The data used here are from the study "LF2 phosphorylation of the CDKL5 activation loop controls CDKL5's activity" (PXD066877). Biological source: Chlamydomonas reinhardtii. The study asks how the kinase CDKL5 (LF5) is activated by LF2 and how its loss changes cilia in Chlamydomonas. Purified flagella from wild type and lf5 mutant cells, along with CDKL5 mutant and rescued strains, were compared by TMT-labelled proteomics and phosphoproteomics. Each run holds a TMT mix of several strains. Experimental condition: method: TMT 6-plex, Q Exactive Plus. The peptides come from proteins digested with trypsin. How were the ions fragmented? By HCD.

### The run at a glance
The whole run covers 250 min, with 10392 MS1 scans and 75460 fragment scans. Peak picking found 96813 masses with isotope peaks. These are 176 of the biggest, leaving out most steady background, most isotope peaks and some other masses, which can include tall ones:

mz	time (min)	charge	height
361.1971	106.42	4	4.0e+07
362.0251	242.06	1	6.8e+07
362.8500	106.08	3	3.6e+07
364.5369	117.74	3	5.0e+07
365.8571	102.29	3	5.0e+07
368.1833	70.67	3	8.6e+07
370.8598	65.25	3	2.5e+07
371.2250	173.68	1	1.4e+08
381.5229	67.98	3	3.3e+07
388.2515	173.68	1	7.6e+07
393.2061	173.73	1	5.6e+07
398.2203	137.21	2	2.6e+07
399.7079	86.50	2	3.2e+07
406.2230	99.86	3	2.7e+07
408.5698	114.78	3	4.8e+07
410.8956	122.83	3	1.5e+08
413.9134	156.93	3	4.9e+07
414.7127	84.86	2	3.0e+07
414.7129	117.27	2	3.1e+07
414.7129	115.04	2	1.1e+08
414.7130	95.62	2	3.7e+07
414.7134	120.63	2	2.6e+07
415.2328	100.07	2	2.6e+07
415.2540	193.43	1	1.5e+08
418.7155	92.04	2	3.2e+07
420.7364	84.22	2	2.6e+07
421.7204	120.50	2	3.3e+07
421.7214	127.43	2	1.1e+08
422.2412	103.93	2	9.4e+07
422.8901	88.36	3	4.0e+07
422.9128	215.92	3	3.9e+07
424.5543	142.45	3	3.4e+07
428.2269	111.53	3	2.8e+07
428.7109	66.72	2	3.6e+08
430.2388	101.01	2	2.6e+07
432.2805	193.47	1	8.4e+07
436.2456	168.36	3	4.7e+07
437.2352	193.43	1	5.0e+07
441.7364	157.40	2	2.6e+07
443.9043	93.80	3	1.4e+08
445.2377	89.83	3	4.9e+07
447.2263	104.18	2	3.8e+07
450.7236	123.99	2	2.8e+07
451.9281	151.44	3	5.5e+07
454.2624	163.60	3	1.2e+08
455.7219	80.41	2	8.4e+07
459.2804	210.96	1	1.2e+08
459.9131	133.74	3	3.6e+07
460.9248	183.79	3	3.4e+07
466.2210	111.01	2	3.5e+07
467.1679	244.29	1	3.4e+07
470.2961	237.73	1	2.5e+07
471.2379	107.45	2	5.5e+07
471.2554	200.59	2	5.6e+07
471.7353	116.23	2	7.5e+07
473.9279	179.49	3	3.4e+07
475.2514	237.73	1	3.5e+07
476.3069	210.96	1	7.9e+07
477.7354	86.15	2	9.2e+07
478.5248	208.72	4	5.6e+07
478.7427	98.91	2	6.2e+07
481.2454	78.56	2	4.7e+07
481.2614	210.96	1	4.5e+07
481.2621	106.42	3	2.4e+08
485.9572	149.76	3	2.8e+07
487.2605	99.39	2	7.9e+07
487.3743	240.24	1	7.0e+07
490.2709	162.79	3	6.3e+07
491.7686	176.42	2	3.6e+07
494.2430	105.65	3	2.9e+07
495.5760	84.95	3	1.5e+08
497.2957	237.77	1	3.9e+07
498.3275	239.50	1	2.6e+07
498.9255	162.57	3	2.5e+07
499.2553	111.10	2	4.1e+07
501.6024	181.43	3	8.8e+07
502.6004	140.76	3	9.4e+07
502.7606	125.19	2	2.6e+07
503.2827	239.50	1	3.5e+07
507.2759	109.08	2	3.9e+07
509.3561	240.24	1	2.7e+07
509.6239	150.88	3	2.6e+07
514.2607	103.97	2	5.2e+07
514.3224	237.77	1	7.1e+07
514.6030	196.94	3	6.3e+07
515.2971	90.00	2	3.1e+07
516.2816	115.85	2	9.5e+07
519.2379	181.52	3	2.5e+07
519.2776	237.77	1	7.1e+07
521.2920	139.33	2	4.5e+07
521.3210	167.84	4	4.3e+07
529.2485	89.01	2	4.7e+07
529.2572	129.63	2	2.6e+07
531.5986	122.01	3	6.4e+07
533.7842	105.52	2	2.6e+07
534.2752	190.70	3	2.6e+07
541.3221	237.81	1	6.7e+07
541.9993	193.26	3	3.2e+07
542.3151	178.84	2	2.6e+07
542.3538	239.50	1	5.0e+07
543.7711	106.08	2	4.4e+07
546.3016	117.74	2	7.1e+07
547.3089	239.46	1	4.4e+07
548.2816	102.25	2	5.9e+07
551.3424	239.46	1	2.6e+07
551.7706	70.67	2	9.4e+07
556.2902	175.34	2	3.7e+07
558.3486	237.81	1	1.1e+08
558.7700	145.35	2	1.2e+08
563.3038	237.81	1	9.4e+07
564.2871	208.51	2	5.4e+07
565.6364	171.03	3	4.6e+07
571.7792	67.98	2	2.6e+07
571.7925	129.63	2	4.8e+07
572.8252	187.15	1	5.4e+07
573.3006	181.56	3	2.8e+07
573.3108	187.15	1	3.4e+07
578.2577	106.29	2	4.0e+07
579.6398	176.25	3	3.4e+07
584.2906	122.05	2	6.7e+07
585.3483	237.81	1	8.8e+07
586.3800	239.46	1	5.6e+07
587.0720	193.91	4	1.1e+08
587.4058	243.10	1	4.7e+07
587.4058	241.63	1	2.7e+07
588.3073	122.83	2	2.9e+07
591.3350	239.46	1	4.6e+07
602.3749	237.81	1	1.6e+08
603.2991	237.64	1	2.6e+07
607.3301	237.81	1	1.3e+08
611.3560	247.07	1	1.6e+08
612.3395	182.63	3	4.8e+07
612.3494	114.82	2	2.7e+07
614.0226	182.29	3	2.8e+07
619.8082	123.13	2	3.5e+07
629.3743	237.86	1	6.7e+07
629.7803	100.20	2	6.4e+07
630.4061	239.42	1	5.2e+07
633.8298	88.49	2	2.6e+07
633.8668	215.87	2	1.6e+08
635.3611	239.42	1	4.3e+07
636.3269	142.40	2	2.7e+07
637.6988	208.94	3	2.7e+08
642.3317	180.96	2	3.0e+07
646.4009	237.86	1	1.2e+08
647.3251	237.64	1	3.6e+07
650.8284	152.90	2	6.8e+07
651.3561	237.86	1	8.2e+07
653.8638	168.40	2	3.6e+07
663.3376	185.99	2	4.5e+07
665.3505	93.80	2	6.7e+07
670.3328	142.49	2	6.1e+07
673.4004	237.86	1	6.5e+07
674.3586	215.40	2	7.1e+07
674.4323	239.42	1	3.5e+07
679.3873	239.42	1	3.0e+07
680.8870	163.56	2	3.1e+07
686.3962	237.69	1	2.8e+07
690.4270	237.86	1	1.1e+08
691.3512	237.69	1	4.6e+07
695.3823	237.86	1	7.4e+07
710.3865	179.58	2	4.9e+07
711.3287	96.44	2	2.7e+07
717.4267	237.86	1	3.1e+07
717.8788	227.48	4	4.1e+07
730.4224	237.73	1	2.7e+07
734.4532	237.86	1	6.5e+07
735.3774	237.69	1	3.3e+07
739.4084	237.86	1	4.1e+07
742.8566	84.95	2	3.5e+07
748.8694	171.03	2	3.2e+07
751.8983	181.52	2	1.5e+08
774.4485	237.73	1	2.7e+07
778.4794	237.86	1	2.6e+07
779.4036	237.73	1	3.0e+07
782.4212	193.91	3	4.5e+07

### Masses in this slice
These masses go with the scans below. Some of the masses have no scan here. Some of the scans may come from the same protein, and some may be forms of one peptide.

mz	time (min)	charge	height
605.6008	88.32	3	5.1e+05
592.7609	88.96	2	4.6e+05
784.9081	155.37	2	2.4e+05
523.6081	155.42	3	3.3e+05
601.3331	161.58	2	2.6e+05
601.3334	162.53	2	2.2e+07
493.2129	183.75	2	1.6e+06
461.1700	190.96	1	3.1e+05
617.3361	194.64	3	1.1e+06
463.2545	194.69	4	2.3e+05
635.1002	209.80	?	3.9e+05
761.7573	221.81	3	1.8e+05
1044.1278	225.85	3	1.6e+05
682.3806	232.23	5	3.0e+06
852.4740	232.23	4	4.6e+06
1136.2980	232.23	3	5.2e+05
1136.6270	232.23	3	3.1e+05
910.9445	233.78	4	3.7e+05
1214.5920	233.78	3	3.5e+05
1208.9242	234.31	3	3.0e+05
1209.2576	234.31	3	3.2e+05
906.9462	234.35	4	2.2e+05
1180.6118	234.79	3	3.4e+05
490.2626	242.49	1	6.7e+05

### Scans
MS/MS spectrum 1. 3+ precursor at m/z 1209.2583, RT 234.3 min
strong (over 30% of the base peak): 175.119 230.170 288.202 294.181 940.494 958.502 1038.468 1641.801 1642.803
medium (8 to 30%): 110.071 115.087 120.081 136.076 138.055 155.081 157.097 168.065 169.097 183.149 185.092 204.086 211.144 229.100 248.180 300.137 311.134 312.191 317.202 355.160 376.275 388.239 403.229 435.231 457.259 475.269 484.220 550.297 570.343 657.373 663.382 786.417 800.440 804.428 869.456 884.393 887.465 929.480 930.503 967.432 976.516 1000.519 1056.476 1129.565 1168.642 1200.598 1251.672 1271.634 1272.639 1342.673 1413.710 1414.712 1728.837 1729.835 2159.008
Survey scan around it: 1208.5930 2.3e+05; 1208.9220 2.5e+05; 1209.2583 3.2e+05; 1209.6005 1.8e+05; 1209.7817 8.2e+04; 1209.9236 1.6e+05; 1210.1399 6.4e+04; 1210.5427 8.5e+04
Ranking:
  (tmt)-SASLS(ph)ETAPLTVGPSSTSPMAAAAEAEHLFDLR selected as M+2 (prob. 0.85)
  (tmt)-SAS(ph)LSETAPLTVGPSSTSPMAAAAEAEHLFDLR selected as M+2 (prob. 0.10)
These differ only in where the modification sits.
Protein: Nuclear gene (Q39605)
Identified fragments for the first candidate: 288.20 y2, 958.50 b8-H3PO4, 294.18 internal-PLT-H2O, 230.17 intact tag, 1038.47 b8-H2O, 1642.80 y15 iso1, 1641.80 y15, 175.12 y1, 1200.60 y10, 211.14 internal-PL, 1056.48 b8, 183.15 internal-PL-CO, 800.44 y6, 1342.67 y12, 887.47 b7-H3PO4, 570.34 b4-H2O, 967.43 b7-H2O, 457.26 b3-H2O, 1272.64 y11 iso1, 1271.63 y11, 312.19 internal-PLT, 1000.52 y8, 786.42 b6-H3PO4, 120.08 immonium F, 155.08 internal-GP, 1129.57 y9, 110.07 immonium H, 185.09 internal-PS, 663.38 y5, 1729.84 y16 iso1, 300.14 internal-PMA, 169.10 internal-AP, 1414.71 y13 iso1, 1413.71 y13, 388.24 b2, 1728.84 y16, 1168.64 b10-H3PO4, 929.48 y7, 317.20 b1, 657.37 b5-H3PO4, 550.30 y4, 475.27 b3, 229.10 internal-PM, 884.39 b6, 157.10 internal-VG, 403.23 y3

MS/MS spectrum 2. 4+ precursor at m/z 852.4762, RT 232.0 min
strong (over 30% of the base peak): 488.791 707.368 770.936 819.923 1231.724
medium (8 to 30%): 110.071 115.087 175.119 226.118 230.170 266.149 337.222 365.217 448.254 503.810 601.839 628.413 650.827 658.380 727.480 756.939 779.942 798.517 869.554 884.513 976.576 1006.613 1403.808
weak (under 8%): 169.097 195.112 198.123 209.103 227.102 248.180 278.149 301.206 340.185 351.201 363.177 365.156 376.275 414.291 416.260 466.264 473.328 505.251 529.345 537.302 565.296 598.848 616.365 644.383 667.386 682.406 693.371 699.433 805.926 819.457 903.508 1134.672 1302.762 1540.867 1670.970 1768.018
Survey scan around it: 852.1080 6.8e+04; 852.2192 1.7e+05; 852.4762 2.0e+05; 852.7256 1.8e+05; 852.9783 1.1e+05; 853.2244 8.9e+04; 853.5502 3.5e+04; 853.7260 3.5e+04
Ranking:
  (tmt)-AIERPPT(ph)PELPQPPAVTAPQHAAVVLLQR selected as M+1 (prob. 0.99)
Protein: Cilia- and flagella-associated protein 91 (CHLRE_07g330700v5, A0A2K3DJU2)
Identified fragments: 488.79 b7-H3PO4(2+), 1231.72 y11, 770.94 b12-H3PO4(2+), 819.92 b12(2+), 707.37 b10(2+), 869.55 y8, 798.52 y7, 110.07 immonium H, 226.12 internal-PQ, 266.15 internal-PPA, 976.58 b7-H3PO4, 1006.61 y9, 884.51 y17(2+), 365.22 internal-PPAV, 650.83 b9(2+), 230.17 intact tag, 658.38 b10-H3PO4(2+), 175.12 y1, 503.81 y9(2+), 1403.81 y13, 727.48 y6, 628.41 y5, 601.84 b9-H3PO4(2+), 227.10 internal-PE, 169.10 internal-PA, 616.37 y11(2+), 1302.76 y12, 537.30 internal-PPAVTA, 209.10 internal-HA, 903.51 b15-H3PO4(2+), 466.26 internal-PPAVT, 340.19 internal-PEL, 1134.67 y10, 195.11 internal-PP, 529.35 y4, 301.21 b1, 699.43 b4, 682.41 b4-NH3, 1540.87 b12-H3PO4, 1768.02 y17, 363.18 internal-PQH, 819.46 b13-H3PO4(2+), 505.25 internal-PQHAA, 198.12 internal-PQ-CO, 565.30 internal-PELPQ, 414.29 b2, 416.26 y3, 1670.97 y16

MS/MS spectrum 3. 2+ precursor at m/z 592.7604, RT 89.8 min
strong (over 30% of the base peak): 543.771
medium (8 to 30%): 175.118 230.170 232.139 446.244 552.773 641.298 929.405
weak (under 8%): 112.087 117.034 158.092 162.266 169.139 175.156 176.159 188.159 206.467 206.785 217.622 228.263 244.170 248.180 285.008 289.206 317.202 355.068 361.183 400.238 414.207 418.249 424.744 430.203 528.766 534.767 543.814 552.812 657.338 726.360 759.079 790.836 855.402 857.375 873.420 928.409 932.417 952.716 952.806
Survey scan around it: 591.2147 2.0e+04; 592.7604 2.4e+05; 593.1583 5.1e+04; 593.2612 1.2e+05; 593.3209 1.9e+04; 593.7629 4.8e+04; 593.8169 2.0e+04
Ranking:
  (tmt)-SEPNS(ph)EGR (prob. 0.99)
Protein: Cilia- and flagella-associated protein 91 (CHLRE_07g330700v5, A0A2K3DJU2)
Identified fragments: 543.77 prec-H3PO4(2+), 641.30 y6-H3PO4, 446.24 b2, 232.14 y2, 230.17 intact tag, 175.12 y1, 418.25 a2, 317.20 b1, 158.09 y1-NH3, 657.34 b4, 855.40 b6-H3PO4, 112.09 immonium R-NH3, 726.36 b5-H3PO4, 361.18 y3, 289.21 a1, 430.20 y4-H3PO4

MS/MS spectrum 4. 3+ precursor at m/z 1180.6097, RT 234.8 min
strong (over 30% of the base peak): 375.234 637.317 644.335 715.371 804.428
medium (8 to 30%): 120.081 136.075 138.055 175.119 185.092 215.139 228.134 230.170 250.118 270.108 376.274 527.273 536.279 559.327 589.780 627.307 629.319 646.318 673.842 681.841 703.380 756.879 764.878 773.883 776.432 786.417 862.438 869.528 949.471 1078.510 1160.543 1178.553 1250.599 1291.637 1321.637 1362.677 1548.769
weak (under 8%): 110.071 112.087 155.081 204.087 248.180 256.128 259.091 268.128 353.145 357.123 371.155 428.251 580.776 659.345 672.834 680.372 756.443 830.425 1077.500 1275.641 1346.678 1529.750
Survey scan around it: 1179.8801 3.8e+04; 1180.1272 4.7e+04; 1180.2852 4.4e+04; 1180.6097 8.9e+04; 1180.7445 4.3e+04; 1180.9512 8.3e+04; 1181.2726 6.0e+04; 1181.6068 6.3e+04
Ranking:
  (tmt)-QVLGEISADEEEYLIALASEQVQDGTAYIR (prob. 0.60)
  (tmt)-GGGGGGGGSGGGRGAGTAAAVVPELQYQVQPRSQLR selected as M+1 (prob. 0.15)
  something else (prob. 0.25)
The fragments do not clearly separate these candidates.
Protein: Uncharacterized protein (CHLRE_01g017650v5, A0A2K3E5X9), if the peptide is right
Identified fragments for the first candidate: 175.12 y1, 230.17 intact tag, 136.08 immonium Y, 869.53 b6, 680.37 y6, 112.09 immonium R-NH3, 756.44 b5, 1529.75 b12

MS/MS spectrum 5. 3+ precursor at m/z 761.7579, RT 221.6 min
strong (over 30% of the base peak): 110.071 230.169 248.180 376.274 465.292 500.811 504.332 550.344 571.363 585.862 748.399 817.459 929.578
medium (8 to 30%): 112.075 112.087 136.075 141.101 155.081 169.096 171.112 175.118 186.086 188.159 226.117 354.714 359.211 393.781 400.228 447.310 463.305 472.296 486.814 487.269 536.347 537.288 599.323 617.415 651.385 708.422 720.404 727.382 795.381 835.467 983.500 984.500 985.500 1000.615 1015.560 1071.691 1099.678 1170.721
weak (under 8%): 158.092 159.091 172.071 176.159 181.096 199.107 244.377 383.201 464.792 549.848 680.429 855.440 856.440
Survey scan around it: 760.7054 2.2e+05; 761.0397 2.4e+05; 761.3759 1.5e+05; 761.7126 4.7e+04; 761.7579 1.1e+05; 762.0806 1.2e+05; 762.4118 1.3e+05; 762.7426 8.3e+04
Ranking:
  (tmt)-K(tmt)NLDAVAPTPS(ph)TSSK(tmt) (prob. 0.60)
  (tmt)-K(tmt)NLDAVAPT(ph)PSTSSK(tmt) (prob. 0.35)
These differ only in where the modification sits.
Protein: Nuclear gene (Q39605)
Identified fragments for the first candidate: 465.29 b4(2+), 230.17 intact tag, 500.81 b5(2+), 376.27 y1, 817.46 y6-H3PO4, 929.58 b4, 585.86 b7(2+), 1000.62 b5, 1015.56 y8-H3PO4, 1099.68 b6, 463.31 y2, 720.40 y5-H3PO4, 1170.72 b7, 169.10 internal-AP, 651.39 y4, 141.10 internal-AP-CO, 1071.69 a6, 171.11 internal-AV, 199.11 internal-PT, 181.10 internal-PT-H2O

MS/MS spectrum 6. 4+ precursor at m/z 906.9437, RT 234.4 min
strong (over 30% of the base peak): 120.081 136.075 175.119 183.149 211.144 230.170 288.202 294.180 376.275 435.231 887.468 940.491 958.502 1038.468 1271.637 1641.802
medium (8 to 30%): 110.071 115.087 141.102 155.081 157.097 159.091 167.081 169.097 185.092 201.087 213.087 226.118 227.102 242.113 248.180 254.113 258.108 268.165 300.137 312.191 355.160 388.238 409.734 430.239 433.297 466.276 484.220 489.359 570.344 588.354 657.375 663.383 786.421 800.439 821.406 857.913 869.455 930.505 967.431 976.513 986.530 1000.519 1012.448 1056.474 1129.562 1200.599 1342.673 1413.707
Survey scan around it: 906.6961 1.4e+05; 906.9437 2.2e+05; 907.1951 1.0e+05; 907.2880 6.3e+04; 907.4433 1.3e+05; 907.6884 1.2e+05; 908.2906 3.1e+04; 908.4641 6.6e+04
Ranking:
  (tmt)-SASLS(ph)ETAPLTVGPSSTSPMAAAAEAEHLFDLR selected as M+1 (prob. 0.90)
  (tmt)-SAS(ph)LSETAPLTVGPSSTSPMAAAAEAEHLFDLR selected as M+1 (prob. 0.05)
These differ only in where the modification sits.
Protein: Nuclear gene (Q39605)
Identified fragments for the first candidate: 288.20 y2, 294.18 internal-PLT-H2O, 958.50 b8-H3PO4, 183.15 internal-PL-CO, 230.17 intact tag, 1038.47 b8-H2O, 120.08 immonium F, 1641.80 y15, 211.14 internal-PL, 175.12 y1, 1271.64 y11, 887.47 b7-H3PO4, 312.19 internal-PLT, 1200.60 y10, 800.44 y6, 1056.47 b8, 155.08 internal-GP, 1000.52 y8, 110.07 immonium H, 1342.67 y12, 967.43 b7-H2O, 1129.56 y9, 185.09 internal-PS, 169.10 internal-AP, 570.34 b4-H2O, 786.42 b6-H3PO4, 167.08 internal-PS-H2O, 1413.71 y13, 821.41 y15(2+), 663.38 y5, 157.10 internal-VG, 141.10 internal-AP-CO, 588.35 b4, 300.14 internal-PMA, 388.24 b2, 657.38 b5-H3PO4, 242.11 internal-GPS, 201.09 internal-AE

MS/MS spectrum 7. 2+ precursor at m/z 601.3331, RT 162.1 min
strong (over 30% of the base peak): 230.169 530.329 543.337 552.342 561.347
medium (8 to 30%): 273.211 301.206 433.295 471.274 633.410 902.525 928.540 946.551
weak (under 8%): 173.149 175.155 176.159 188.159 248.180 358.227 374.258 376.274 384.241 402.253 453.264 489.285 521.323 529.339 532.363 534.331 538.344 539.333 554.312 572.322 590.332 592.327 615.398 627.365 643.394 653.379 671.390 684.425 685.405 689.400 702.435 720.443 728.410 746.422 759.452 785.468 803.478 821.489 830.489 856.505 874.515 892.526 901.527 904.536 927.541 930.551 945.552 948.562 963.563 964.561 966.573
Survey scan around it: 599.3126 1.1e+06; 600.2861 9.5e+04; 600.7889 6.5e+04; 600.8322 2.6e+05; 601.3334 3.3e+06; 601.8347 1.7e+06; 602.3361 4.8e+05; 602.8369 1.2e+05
Ranking:
  (tmt)-ATS(ph)TVGK(tmt) (prob. 0.65)
  (tmt)-ATST(ph)VGK(tmt) (prob. 0.30)
These differ only in where the modification sits.
Protein: Cilia- and flagella-associated protein 91 (CHLRE_07g330700v5, A0A2K3DJU2)
Identified fragments for the first candidate: 552.34 prec-H3PO4(2+), 230.17 intact tag, 433.30 y2, 301.21 b1, 471.27 b3-H3PO4, 273.21 a1, 633.41 y4, 402.25 b2, 532.36 y3, 702.44 y5-H3PO4, 376.27 y1, 803.48 y6-H3PO4, 572.32 b4-H3PO4, 374.26 a2, 671.39 b5-H3PO4, 728.41 b6-H3PO4, 592.33 prec-H2O(2+), 384.24 b2-H2O, 615.40 y4-H2O

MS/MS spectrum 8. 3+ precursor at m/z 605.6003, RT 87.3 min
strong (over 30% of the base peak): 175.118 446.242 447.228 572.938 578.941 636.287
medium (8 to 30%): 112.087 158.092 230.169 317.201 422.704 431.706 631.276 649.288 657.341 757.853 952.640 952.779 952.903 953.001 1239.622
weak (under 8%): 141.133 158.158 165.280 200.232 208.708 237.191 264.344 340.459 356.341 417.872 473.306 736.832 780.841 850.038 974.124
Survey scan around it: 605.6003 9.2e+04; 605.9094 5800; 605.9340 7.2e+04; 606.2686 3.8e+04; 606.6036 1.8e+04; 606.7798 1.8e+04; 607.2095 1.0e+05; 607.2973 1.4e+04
Relative to scan 3, this peptide measures about 630.27 Da heavier. The peaks in common include that scan's b1, b2, b4 and y1.
Ranking:
  (tmt)-SEPNS(ph)EGRSDGGSAR (prob. 0.90)
  (tmt)-SEPNSEGRS(ph)DGGSAR (prob. 0.05)
These differ only in where the modification sits.
Protein: Cilia- and flagella-associated protein 91 (CHLRE_07g330700v5, A0A2K3DJU2)
Identified fragments for the first candidate: 572.94 prec-H3PO4(3+), 446.24 b2, 447.23 y5, 175.12 y1, 636.29 y13-H3PO4(2+), 230.17 intact tag, 431.71 y9(2+), 158.09 y1-NH3, 657.34 b4, 112.09 immonium R-NH3, 317.20 b1, 649.29 y7, 631.28 y7-H2O, 422.70 y9-H2O(2+)

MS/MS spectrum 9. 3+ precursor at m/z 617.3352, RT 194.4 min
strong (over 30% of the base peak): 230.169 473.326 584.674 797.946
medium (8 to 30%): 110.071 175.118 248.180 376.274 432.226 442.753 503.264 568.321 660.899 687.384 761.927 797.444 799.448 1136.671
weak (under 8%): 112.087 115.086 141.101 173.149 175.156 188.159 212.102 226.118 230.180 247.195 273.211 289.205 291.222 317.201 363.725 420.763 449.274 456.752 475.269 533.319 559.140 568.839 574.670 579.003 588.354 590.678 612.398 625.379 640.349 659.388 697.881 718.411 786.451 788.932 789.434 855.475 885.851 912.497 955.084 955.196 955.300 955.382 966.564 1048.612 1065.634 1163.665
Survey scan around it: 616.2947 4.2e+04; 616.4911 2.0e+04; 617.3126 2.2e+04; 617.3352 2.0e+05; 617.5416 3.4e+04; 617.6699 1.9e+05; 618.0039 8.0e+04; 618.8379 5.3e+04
Ranking:
  (tmt)-SDALAVS(ph)GPNRPK(tmt) (prob. 0.99)
Protein: Cilia- and flagella-associated protein 91 (CHLRE_07g330700v5, A0A2K3DJU2)
Identified fragments: 584.67 prec-H3PO4(3+), 230.17 intact tag, 473.33 y2, 687.38 b5, 432.23 b2, 503.26 b3, 376.27 y1, 660.90 y11-H3PO4(2+), 1136.67 y9-H3PO4, 1065.63 y8-H3PO4, 449.27 y6(2+), 317.20 b1, 568.84 y9-H3PO4(2+), 718.41 y12-H3PO4(2+), 912.50 b8-H3PO4, 625.38 y10-H3PO4(2+), 640.35 b11-H3PO4(2+), 855.48 b7-H3PO4, 112.09 immonium R-NH3, 612.40 y3-NH3, 475.27 a3, 966.56 y7-H3PO4, 533.32 y8-H3PO4(2+), 289.21 a1, 659.39 a5, 786.45 b6, 420.76 y5(2+), 212.10 internal-PN, 363.73 y4-NH3(2+)

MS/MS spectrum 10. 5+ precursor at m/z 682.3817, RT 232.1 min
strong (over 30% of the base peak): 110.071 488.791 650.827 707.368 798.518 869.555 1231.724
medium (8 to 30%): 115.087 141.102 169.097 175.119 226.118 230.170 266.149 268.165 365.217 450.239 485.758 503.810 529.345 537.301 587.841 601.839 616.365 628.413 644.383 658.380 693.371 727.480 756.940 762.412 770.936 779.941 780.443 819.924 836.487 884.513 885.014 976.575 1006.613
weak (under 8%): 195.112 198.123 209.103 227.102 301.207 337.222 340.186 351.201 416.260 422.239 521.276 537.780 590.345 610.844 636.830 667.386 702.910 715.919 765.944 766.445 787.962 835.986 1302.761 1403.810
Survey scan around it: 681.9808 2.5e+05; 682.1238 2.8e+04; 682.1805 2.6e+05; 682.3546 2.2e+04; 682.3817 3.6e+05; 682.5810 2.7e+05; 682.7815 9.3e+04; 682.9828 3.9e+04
Ranking:
  (tmt)-AIERPPT(ph)PELPQPPAVTAPQHAAVVLLQR selected as M+2 (prob. 0.99)
Protein: Cilia- and flagella-associated protein 91 (CHLRE_07g330700v5, A0A2K3DJU2)
Identified fragments: 488.79 b7-H3PO4(2+), 707.37 b10(2+), 650.83 b9(2+), 1231.72 y11, 798.52 y7, 110.07 immonium H, 869.56 y8, 226.12 internal-PQ, 770.94 b12-H3PO4(2+), 169.10 internal-PA, 658.38 b10-H3PO4(2+), 601.84 b9-H3PO4(2+), 1006.61 y9, 819.92 b12(2+), 976.58 b7-H3PO4, 885.01 y17(2+) iso1, 628.41 y5, 727.48 y6, 616.37 y11(2+), 537.30 internal-PPAVTA, 836.49 y16(2+) iso1, 266.15 internal-PPA, 175.12 y1, 365.22 internal-PPAV, 529.35 y4, 884.51 y17(2+), 268.17 internal-PAV, 141.10 internal-PA-CO, 230.17 intact tag, 503.81 y9(2+), 835.99 y16(2+), 1403.81 y13, 1302.76 y12, 537.78 b7(2+), 227.10 internal-PE, 340.19 internal-PEL, 198.12 internal-PQ-CO, 195.11 internal-PP, 416.26 y3, 209.10 internal-HA, 301.21 b1

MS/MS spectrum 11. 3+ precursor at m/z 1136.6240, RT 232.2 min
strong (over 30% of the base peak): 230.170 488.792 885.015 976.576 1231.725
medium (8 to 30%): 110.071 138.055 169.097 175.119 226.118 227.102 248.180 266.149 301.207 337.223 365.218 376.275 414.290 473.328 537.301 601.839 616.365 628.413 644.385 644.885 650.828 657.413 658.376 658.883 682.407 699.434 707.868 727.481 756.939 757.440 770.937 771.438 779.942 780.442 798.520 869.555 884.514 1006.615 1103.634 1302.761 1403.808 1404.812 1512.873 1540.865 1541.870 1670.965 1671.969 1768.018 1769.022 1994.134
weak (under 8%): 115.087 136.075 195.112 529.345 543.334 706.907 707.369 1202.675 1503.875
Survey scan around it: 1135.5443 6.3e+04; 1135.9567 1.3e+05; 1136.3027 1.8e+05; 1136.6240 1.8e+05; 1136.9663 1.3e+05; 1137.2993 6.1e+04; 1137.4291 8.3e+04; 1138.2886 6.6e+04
Ranking:
  (tmt)-AIERPPT(ph)PELPQPPAVTAPQHAAVVLLQR selected as M+2 (prob. 0.90)
  (tmt)-AIERPPT(ph)PELPQ(deam)PPAVTAPQHAAVVLLQR selected as M+1 (prob. 0.10)
Deamidation and a 13C precursor both add about 1 Da.
Protein: Cilia- and flagella-associated protein 91 (CHLRE_07g330700v5, A0A2K3DJU2)
Identified fragments for the first candidate: 488.79 b7-H3PO4(2+), 976.58 b7-H3PO4, 1231.73 y11, 885.02 y17(2+) iso1, 230.17 intact tag, 771.44 b12-H3PO4(2+) iso1, 884.51 y17(2+), 1769.02 y17 iso1, 770.94 b12-H3PO4(2+), 1404.81 y13 iso1, 869.56 y8, 1403.81 y13, 175.12 y1, 1671.97 y16 iso1, 601.84 b9-H3PO4(2+), 226.12 internal-PQ, 365.22 internal-PPAV, 110.07 immonium H, 798.52 y7, 1541.87 b12-H3PO4 iso1, 1768.02 y17, 266.15 internal-PPA, 1006.62 y9, 1540.87 b12-H3PO4, 699.43 b4, 169.10 internal-PA, 1302.76 y12, 1670.97 y16, 301.21 b1, 537.30 internal-PPAVTA, 658.88 b10-H3PO4(2+) iso1, 227.10 internal-PE, 650.83 b9(2+), 682.41 b4-NH3, 414.29 b2, 658.38 b10-H3PO4(2+), 707.87 b10(2+) iso1, 616.37 y11(2+), 628.41 y5, 727.48 y6, 1202.68 b9-H3PO4, 195.11 internal-PP, 529.35 y4, 543.33 b3, 706.91 b11-H3PO4(2+), 707.37 b10(2+)

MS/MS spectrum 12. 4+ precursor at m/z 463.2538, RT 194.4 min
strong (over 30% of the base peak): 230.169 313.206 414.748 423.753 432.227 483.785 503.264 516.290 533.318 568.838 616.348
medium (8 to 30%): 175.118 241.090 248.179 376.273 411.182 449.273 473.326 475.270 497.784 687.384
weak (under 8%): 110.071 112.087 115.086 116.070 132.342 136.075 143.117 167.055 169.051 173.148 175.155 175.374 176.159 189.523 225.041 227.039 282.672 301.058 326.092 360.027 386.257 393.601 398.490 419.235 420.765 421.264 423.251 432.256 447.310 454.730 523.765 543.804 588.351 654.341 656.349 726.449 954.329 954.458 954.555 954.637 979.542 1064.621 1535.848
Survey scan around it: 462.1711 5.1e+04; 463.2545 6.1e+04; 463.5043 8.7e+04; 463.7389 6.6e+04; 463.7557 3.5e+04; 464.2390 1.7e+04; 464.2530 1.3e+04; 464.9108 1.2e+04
Same neutral mass as scan 9, at another charge and at about the same time. Shared peaks include that scan's b2, b3, b5, y1, y2, y5(2+) and y6(2+).
Ranking:
  (tmt)-SDALAVS(ph)GPNRPK(tmt) (prob. 0.99)
Protein: Cilia- and flagella-associated protein 91 (CHLRE_07g330700v5, A0A2K3DJU2)
Identified fragments: 503.26 b3, 432.23 b2, 568.84 y9-H3PO4(2+), 483.79 y7-H3PO4(2+), 616.35 b4, 533.32 y8-H3PO4(2+), 230.17 intact tag, 376.27 y1, 687.38 b5, 449.27 y6(2+), 473.33 y2, 475.27 a3, 112.09 immonium R-NH3, 588.35 a4, 420.77 y5(2+), 523.77 y7-H2O(2+), 726.45 y4-NH3

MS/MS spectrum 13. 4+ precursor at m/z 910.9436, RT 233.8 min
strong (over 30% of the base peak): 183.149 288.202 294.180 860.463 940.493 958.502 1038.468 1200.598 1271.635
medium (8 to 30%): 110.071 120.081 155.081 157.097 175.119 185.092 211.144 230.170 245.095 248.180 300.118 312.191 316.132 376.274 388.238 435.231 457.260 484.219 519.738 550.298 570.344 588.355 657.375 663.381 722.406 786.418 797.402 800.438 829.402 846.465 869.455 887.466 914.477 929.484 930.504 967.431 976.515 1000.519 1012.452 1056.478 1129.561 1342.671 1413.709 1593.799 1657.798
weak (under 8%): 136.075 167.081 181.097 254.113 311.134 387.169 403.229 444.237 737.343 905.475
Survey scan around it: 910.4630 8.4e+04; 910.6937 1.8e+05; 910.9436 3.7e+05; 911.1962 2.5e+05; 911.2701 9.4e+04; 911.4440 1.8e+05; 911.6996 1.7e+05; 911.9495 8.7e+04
Ranking:
  (tmt)-SAS(ph)LSETAPLTVGPSSTSPM(ox)AAAAEAEHLFDLR selected as M+1 (prob. 0.55)
  (tmt)-SASLS(ph)ETAPLTVGPSSTSPM(ox)AAAAEAEHLFDLR selected as M+1 (prob. 0.40)
These differ only in where the modification sits.
Protein: Nuclear gene (Q39605)
Identified fragments for the first candidate: 288.20 y2, 294.18 internal-PLT-H2O, 958.50 b8-H3PO4, 1038.47 b8-H2O, 183.15 internal-PL-CO, 1271.64 y11, 1200.60 y10, 1593.80 y15-CH4SO, 967.43 b7-H2O, 211.14 internal-PL, 570.34 b4-H3PO4, 312.19 internal-PLT, 800.44 y6, 1056.48 b8, 1342.67 y12, 1000.52 y8, 887.47 b7-H3PO4, 175.12 y1, 1129.56 y9, 230.17 intact tag, 1413.71 y13, 786.42 b6-H3PO4, 457.26 b3-H3PO4, 829.40 y15(2+), 245.10 internal-PM(ox), 797.40 y15-CH4SO(2+), 155.08 internal-GP, 663.38 y5, 550.30 y4, 316.13 internal-PM(ox)A, 657.38 b5-H3PO4, 110.07 immonium H, 929.48 y7, 185.09 internal-PS, 1657.80 y15, 388.24 b2, 120.08 immonium F, 157.10 internal-VG, 403.23 y3, 387.17 internal-PM(ox)AA, 737.34 b5-H2O, 167.08 internal-PS-H2O

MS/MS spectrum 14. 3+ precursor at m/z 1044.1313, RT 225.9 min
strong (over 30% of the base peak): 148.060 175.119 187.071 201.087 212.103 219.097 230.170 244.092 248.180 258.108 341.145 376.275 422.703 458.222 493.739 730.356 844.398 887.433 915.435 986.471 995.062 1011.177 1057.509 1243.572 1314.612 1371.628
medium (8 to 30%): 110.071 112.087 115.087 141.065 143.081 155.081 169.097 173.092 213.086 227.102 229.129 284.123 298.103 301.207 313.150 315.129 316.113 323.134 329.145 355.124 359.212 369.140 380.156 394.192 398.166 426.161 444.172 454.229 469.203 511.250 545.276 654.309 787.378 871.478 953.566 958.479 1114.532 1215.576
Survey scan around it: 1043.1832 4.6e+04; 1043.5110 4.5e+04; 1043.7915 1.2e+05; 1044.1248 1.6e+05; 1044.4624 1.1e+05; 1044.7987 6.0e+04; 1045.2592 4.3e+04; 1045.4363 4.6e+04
Ranking:
  (tmt)-EGEGQGGAAAGEAGPGGELAEGEGEAGEGEAAE selected as M+1 (prob. 0.90)
Protein: Cilia- and flagella-associated protein 91 (CHLRE_07g330700v5, A0A2K3DJU2)
Identified fragments: 230.17 intact tag, 986.47 b9, 915.44 b8, 258.11 internal-AGE, 1057.51 b10, 1243.57 b12, 844.40 b7, 148.06 y1, 341.15 internal-PGGE, 1371.63 b14, 1314.61 b13, 219.10 y2, 730.36 b5, 201.09 y2-H2O, 244.09 internal-GEG, 212.10 internal-GPG, 1114.53 b11, 545.28 b3, 329.15 internal-AAGE, 359.21 b1, 1215.58 a12, 298.10 internal-EGE-H2O, 316.11 internal-EGE, 315.13 internal-EGQ, 454.23 internal-PGGEL, 787.38 b6, 958.48 a9

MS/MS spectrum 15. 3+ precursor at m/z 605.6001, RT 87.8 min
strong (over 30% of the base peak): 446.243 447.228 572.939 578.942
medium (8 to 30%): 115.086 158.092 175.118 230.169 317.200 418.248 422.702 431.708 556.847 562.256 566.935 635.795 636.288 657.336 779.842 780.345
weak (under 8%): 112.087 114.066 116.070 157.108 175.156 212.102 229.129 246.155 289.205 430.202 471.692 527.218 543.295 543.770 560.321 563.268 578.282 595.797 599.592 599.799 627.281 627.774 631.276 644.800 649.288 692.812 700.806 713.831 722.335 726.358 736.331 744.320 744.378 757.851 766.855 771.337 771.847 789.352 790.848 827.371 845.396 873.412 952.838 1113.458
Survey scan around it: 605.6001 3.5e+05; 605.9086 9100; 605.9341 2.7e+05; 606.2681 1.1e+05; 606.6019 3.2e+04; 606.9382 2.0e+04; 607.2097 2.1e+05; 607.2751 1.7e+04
Same precursor as scan 8. A modification may sit on another residue here, which would move the fragments between the two sites. The peaks in common include scan 8's b1, b2, b4, y1 and y5.
Ranking:
  (tmt)-SEPNSEGRS(ph)DGGSAR (prob. 0.98)
Protein: Cilia- and flagella-associated protein 91 (CHLRE_07g330700v5, A0A2K3DJU2)
Identified fragments: 572.94 prec-H3PO4(3+), 446.24 b2, 447.23 y5, 636.29 y13-H3PO4(2+), 175.12 y1, 635.80 b10-H3PO4(2+), 422.70 y9-H3PO4(2+), 230.17 intact tag, 657.34 b4, 158.09 y1-NH3, 418.25 a2, 562.26 y6, 317.20 b1, 631.28 y7-H3PO4, 736.33 b13-H3PO4(2+), 112.09 immonium R-NH3, 873.41 b6, 771.85 b14-H3PO4(2+), 692.81 b12-H3PO4(2+), 229.13 y2-NH3, 543.30 b3, 599.59 prec-H2O(3+), 543.77 b8(2+), 212.10 internal-PN, 578.28 b9-H3PO4(2+), 246.16 y2, 726.36 b5-H2O, 430.20 y5-NH3, 471.69 y9(2+), 700.81 y14-H3PO4(2+), 157.11 y1-H2O, 289.21 a1

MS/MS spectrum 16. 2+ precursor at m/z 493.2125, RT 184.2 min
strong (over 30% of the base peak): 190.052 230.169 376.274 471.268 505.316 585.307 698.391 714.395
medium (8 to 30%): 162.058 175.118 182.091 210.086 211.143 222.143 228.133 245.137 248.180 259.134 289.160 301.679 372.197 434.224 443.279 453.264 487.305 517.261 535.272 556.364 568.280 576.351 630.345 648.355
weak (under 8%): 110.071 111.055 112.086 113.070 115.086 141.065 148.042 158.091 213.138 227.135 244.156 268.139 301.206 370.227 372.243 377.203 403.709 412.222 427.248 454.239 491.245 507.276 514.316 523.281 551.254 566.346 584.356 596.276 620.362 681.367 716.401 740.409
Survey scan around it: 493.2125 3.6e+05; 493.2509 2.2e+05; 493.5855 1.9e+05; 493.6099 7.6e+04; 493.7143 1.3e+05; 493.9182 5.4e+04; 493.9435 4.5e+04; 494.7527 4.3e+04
Ranking:
  (ac)-M(ox)LNVT(ph)GGR (prob. 0.99)
Protein: Uncharacterized protein (CHLRE_01g017650v5, A0A2K3E5X9)
Identified fragments: 190.05 b1, 698.39 y7-H3PO4, 585.31 y6-H3PO4, 471.27 y5-H3PO4, 372.20 y4-H3PO4, 289.16 y3, 175.12 y1, 162.06 a1, 158.09 y1-NH3, 112.09 immonium R-NH3

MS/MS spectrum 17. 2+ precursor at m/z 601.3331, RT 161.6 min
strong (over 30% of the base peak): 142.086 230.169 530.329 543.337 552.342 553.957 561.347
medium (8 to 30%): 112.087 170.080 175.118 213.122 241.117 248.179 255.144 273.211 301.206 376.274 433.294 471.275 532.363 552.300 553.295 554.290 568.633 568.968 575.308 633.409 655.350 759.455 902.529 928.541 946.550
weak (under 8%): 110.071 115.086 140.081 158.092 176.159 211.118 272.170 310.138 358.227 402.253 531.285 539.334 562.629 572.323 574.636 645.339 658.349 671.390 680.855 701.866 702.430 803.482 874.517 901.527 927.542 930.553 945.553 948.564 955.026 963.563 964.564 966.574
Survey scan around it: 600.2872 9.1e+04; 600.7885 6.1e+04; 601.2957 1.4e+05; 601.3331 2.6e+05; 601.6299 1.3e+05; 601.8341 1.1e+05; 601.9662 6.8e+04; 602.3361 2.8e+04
Ranking:
  (tmt)-ATS(ph)TVGK(tmt) (prob. 0.98)
Protein: Cilia- and flagella-associated protein 91 (CHLRE_07g330700v5, A0A2K3DJU2)
Identified fragments: 552.34 prec-H3PO4(2+), 230.17 intact tag, 301.21 b1, 433.29 y2, 376.27 y1, 633.41 y4, 471.28 b3-H3PO4, 273.21 a1, 532.36 y3, 402.25 b2, 702.43 y5-H3PO4, 572.32 b4-H3PO4, 803.48 y6-H3PO4, 671.39 b5-H3PO4

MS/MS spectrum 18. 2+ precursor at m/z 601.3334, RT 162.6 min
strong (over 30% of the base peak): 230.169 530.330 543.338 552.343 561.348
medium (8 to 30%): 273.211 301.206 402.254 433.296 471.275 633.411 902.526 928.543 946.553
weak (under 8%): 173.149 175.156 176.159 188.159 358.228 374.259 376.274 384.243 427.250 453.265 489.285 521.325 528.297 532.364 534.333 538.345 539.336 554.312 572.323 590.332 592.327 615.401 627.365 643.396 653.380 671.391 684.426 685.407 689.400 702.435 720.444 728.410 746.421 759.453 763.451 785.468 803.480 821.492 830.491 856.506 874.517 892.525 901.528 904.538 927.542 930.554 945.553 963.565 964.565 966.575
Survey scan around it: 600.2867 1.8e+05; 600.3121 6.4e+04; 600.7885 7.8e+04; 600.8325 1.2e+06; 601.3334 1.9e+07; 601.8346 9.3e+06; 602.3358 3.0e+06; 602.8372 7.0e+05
The same precursor as scan 17. Recurring here: scan 17's b1, b2, y1, y2, y3 and y4.
Ranking:
  (tmt)-ATS(ph)TVGK(tmt) (prob. 0.70)
  (tmt)-ATST(ph)VGK(tmt) (prob. 0.25)
These differ only in where the modification sits.
Protein: Cilia- and flagella-associated protein 91 (CHLRE_07g330700v5, A0A2K3DJU2)
Identified fragments for the first candidate: 552.34 prec-H3PO4(2+), 230.17 intact tag, 433.30 y2, 301.21 b1, 471.28 b3-H3PO4, 633.41 y4, 273.21 a1, 402.25 b2, 532.36 y3, 702.44 y5-H3PO4, 803.48 y6-H3PO4, 376.27 y1, 572.32 b4-H3PO4, 374.26 a2, 728.41 b6-H3PO4, 671.39 b5-H3PO4, 384.24 b2-H2O, 592.33 prec-H2O(2+), 615.40 y4-H2O

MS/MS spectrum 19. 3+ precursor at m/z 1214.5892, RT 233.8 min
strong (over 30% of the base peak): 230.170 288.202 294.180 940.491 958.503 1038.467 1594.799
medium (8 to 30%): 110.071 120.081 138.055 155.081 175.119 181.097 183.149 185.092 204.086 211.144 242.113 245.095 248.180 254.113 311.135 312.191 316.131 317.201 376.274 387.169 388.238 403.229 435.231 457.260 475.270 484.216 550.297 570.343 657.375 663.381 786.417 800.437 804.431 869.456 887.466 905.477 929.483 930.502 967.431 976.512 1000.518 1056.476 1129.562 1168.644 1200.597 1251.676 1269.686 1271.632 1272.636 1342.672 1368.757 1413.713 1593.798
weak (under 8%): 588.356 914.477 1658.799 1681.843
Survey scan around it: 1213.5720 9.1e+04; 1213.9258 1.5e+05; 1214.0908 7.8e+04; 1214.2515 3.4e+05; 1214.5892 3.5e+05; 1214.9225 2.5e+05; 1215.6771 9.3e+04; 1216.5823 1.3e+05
Ranking:
  (tmt)-SASLS(ph)ETAPLTVGPSSTSPM(ox)AAAAEAEHLFDLR selected as M+2 (prob. 0.40)
  (tmt)-SASLSETAPLT(ph)VGPSSTSPM(ox)AAAAEAEHLFDLR selected as M+2 (prob. 0.15)
  (tmt)-SASLSETAPLTVGPSSTS(ph)PM(ox)AAAAEAEHLFDLR selected as M+2 (prob. 0.15)
  (tmt)-SASLSETAPLTVGPS(ph)STSPM(ox)AAAAEAEHLFDLR selected as M+2 (prob. 0.05)
  something else (prob. 0.25)
These differ only in where the modification sits.
Protein: Nuclear gene (Q39605)
Identified fragments for the first candidate: 288.20 y2, 958.50 b8-H3PO4, 294.18 internal-PLT-H2O, 1038.47 b8-H2O, 230.17 intact tag, 1594.80 y15-CH4SO iso1, 175.12 y1, 800.44 y6, 570.34 b4-H2O, 887.47 b7-H3PO4, 1056.48 b8, 312.19 internal-PLT, 1272.64 y11 iso1, 1000.52 y8, 967.43 b7-H2O, 1200.60 y10, 1593.80 y15-CH4SO, 183.15 internal-PL-CO, 1271.63 y11, 786.42 b6-H3PO4, 457.26 b3-H2O, 211.14 internal-PL, 245.10 internal-PM(ox), 1129.56 y9, 1342.67 y12, 657.38 b5-H3PO4, 663.38 y5, 110.07 immonium H, 388.24 b2, 550.30 y4, 316.13 internal-PM(ox)A, 1413.71 y13, 155.08 internal-GP, 929.48 y7, 1168.64 b10-H3PO4, 185.09 internal-PS, 120.08 immonium F, 1368.76 b12-H3PO4, 242.11 internal-GPS, 317.20 b1, 387.17 internal-PM(ox)AA, 403.23 y3, 475.27 b3, 1269.69 b11-H3PO4, 588.36 b4

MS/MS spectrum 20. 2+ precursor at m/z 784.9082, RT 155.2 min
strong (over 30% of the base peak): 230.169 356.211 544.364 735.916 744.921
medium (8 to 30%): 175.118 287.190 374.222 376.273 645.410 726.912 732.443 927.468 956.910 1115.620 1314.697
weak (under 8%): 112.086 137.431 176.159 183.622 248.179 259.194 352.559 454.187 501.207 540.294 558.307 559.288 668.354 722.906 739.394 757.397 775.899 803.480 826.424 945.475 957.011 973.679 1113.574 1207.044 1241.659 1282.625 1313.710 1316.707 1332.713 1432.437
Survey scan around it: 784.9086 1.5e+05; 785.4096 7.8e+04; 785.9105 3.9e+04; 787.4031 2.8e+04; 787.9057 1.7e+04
Ranking:
  (tmt)-GS(ph)PSQASTPAK(tmt) (prob. 0.99)
Protein: Nuclear gene (Q39605)
Identified fragments: 735.92 prec-H3PO4(2+), 356.21 b2-H3PO4, 544.36 y3, 230.17 intact tag, 1115.62 y9, 376.27 y1, 732.44 y5, 287.19 b1, 927.47 b8-H3PO4, 645.41 y4, 803.48 y6, 454.19 b2, 668.35 b5-H3PO4, 826.42 b7-H3PO4, 775.90 prec-H2O(2+), 739.39 b6-H3PO4, 1282.63 y10, 540.29 b4-H3PO4, 259.19 a1, 558.31 y9(2+)

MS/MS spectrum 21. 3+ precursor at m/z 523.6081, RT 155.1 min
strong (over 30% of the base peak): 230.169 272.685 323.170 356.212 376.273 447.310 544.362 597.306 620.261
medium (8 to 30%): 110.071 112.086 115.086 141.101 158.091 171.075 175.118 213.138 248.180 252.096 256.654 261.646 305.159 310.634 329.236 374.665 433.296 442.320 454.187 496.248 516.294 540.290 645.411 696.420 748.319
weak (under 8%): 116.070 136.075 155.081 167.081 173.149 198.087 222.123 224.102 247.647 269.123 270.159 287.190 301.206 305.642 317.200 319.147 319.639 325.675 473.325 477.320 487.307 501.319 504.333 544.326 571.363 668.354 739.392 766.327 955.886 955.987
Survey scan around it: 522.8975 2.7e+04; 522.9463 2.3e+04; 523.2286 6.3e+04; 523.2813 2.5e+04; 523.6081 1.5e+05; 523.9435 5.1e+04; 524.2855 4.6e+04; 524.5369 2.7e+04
The same neutral mass as scan 20, at another charge and at about the same time. The peaks in common include scan 20's b1, b2, y1, y3 and y4.
Ranking:
  (tmt)-GS(ph)PSQASTPAK(tmt) (prob. 0.99)
Protein: Nuclear gene (Q39605)
Identified fragments: 544.36 y3, 376.27 y1, 230.17 intact tag, 447.31 y2, 620.26 b4-H2O, 356.21 b2-H3PO4, 272.69 y3(2+), 454.19 b2, 645.41 y4, 540.29 b4-H3PO4, 748.32 b5-H2O, 668.35 b5-H3PO4, 287.19 b1, 766.33 b5, 739.39 b6-H3PO4

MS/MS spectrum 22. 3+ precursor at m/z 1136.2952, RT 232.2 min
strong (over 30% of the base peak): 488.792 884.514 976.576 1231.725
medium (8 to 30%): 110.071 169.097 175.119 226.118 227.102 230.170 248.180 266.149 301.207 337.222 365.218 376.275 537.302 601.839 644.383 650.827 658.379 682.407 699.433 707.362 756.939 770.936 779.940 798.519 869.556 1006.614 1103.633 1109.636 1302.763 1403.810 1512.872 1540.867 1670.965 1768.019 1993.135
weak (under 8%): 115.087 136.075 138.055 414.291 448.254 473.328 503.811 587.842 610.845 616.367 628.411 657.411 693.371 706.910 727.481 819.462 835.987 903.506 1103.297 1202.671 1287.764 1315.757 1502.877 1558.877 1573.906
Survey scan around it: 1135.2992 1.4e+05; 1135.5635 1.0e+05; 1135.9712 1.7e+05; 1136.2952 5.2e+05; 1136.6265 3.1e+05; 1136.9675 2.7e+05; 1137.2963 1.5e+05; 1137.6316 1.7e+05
Ranking:
  (tmt)-AIERPPT(ph)PELPQPPAVTAPQHAAVVLLQR selected as M+1 (prob. 0.99)
Protein: Cilia- and flagella-associated protein 91 (CHLRE_07g330700v5, A0A2K3DJU2)
Identified fragments: 488.79 b7-H3PO4(2+), 976.58 b7-H3PO4, 1231.73 y11, 884.51 y17(2+), 230.17 intact tag, 770.94 b12-H3PO4(2+), 1403.81 y13, 1103.63 prec-H3PO4(3+) iso1, 1768.02 y17, 175.12 y1, 869.56 y8, 601.84 b9-H3PO4(2+), 650.83 b9(2+), 798.52 y7, 226.12 internal-PQ, 365.22 internal-PPAV, 1540.87 b12-H3PO4, 1302.76 y12, 1006.61 y9, 110.07 immonium H, 699.43 b4, 266.15 internal-PPA, 658.38 b10-H3PO4(2+), 1670.97 y16, 169.10 internal-PA, 1993.14 y19, 227.10 internal-PE, 301.21 b1, 682.41 b4-NH3, 707.36 b10(2+), 537.30 internal-PPAVTA, 628.41 y5, 727.48 y6, 819.46 b13-H3PO4(2+), 503.81 y9(2+), 1202.67 b9-H3PO4, 1315.76 b10-H3PO4, 903.51 b15-H3PO4(2+), 414.29 b2, 1573.91 y15, 835.99 y16(2+), 1502.88 y14, 616.37 y11(2+), 1103.30 prec-H3PO4(3+), 706.91 b11-H3PO4(2+)

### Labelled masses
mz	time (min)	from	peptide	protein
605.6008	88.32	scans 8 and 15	(tmt)-SEPNSEGRS(ph)DGGSAR	Cilia- and flagella-associated protein 91 (A0A2K3DJU2)
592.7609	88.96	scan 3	(tmt)-SEPNS(ph)EGR	Cilia- and flagella-associated protein 91 (A0A2K3DJU2)
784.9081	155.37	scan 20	(tmt)-GS(ph)PSQASTPAK(tmt)	Nuclear gene (Q39605)
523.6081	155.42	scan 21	(tmt)-GS(ph)PSQASTPAK(tmt)	Nuclear gene (Q39605)
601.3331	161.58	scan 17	(tmt)-ATS(ph)TVGK(tmt)	Cilia- and flagella-associated protein 91 (A0A2K3DJU2)
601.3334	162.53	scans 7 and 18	(tmt)-ATS(ph)TVGK(tmt) (site uncertain)	Cilia- and flagella-associated protein 91 (A0A2K3DJU2)
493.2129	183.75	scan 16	(ac)-M(ox)LNVT(ph)GGR	Uncharacterized protein (A0A2K3E5X9)
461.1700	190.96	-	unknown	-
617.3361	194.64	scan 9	(tmt)-SDALAVS(ph)GPNRPK(tmt)	Cilia- and flagella-associated protein 91 (A0A2K3DJU2)
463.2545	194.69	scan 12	(tmt)-SDALAVS(ph)GPNRPK(tmt)	Cilia- and flagella-associated protein 91 (A0A2K3DJU2)
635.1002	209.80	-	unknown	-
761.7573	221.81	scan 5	(tmt)-K(tmt)NLDAVAPTPS(ph)TSSK(tmt) (site uncertain)	Nuclear gene (Q39605)
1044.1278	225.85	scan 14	(tmt)-EGEGQGGAAAGEAGPGGELAEGEGEAGEGEAAE selected as M+1	Cilia- and flagella-associated protein 91 (A0A2K3DJU2)
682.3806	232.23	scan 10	(tmt)-AIERPPT(ph)PELPQPPAVTAPQHAAVVLLQR selected as M+2	Cilia- and flagella-associated protein 91 (A0A2K3DJU2)
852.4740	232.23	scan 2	(tmt)-AIERPPT(ph)PELPQPPAVTAPQHAAVVLLQR selected as M+1	Cilia- and flagella-associated protein 91 (A0A2K3DJU2)
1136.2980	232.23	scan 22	(tmt)-AIERPPT(ph)PELPQPPAVTAPQHAAVVLLQR selected as M+1	Cilia- and flagella-associated protein 91 (A0A2K3DJU2)
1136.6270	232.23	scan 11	(tmt)-AIERPPT(ph)PELPQPPAVTAPQHAAVVLLQR selected as M+2	Cilia- and flagella-associated protein 91 (A0A2K3DJU2)
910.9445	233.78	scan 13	(tmt)-SAS(ph)LSETAPLTVGPSSTSPM(ox)AAAAEAEHLFDLR selected as M+1 (site uncertain)	Nuclear gene (Q39605)
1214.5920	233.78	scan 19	(tmt)-SASLS(ph)ETAPLTVGPSSTSPM(ox)AAAAEAEHLFDLR selected as M+2 (site uncertain)	Nuclear gene (Q39605)
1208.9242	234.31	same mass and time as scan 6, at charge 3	(tmt)-SASLS(ph)ETAPLTVGPSSTSPMAAAAEAEHLFDLR selected as M+1 (site uncertain)	Nuclear gene (Q39605)
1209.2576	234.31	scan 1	(tmt)-SASLS(ph)ETAPLTVGPSSTSPMAAAAEAEHLFDLR selected as M+2 (site uncertain)	Nuclear gene (Q39605)
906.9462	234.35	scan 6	(tmt)-SASLS(ph)ETAPLTVGPSSTSPMAAAAEAEHLFDLR selected as M+1 (site uncertain)	Nuclear gene (Q39605)
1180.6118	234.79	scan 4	(tmt)-QVLGEISADEEEYLIALASEQVQDGTAYIR (uncertain)	Uncharacterized protein (A0A2K3E5X9), if the peptide is right
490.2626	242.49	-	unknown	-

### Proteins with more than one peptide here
- Scans 1, 5, 6, 13, 19, 20 and 21: 3 peptides of Nuclear gene (Q39605). These scans cover residues 10-68 of its 432 residues.
- Scans 2, 3, 7, 8, 9, 10, 11, 12, 14, 15, 17, 18 and 22: 6 peptides of Cilia- and flagella-associated protein 91 (CHLRE_07g330700v5, A0A2K3DJU2). These scans cover residues 87-99, 466-472, 523-551, 920-934 and 1266-1298 of its 1298 residues.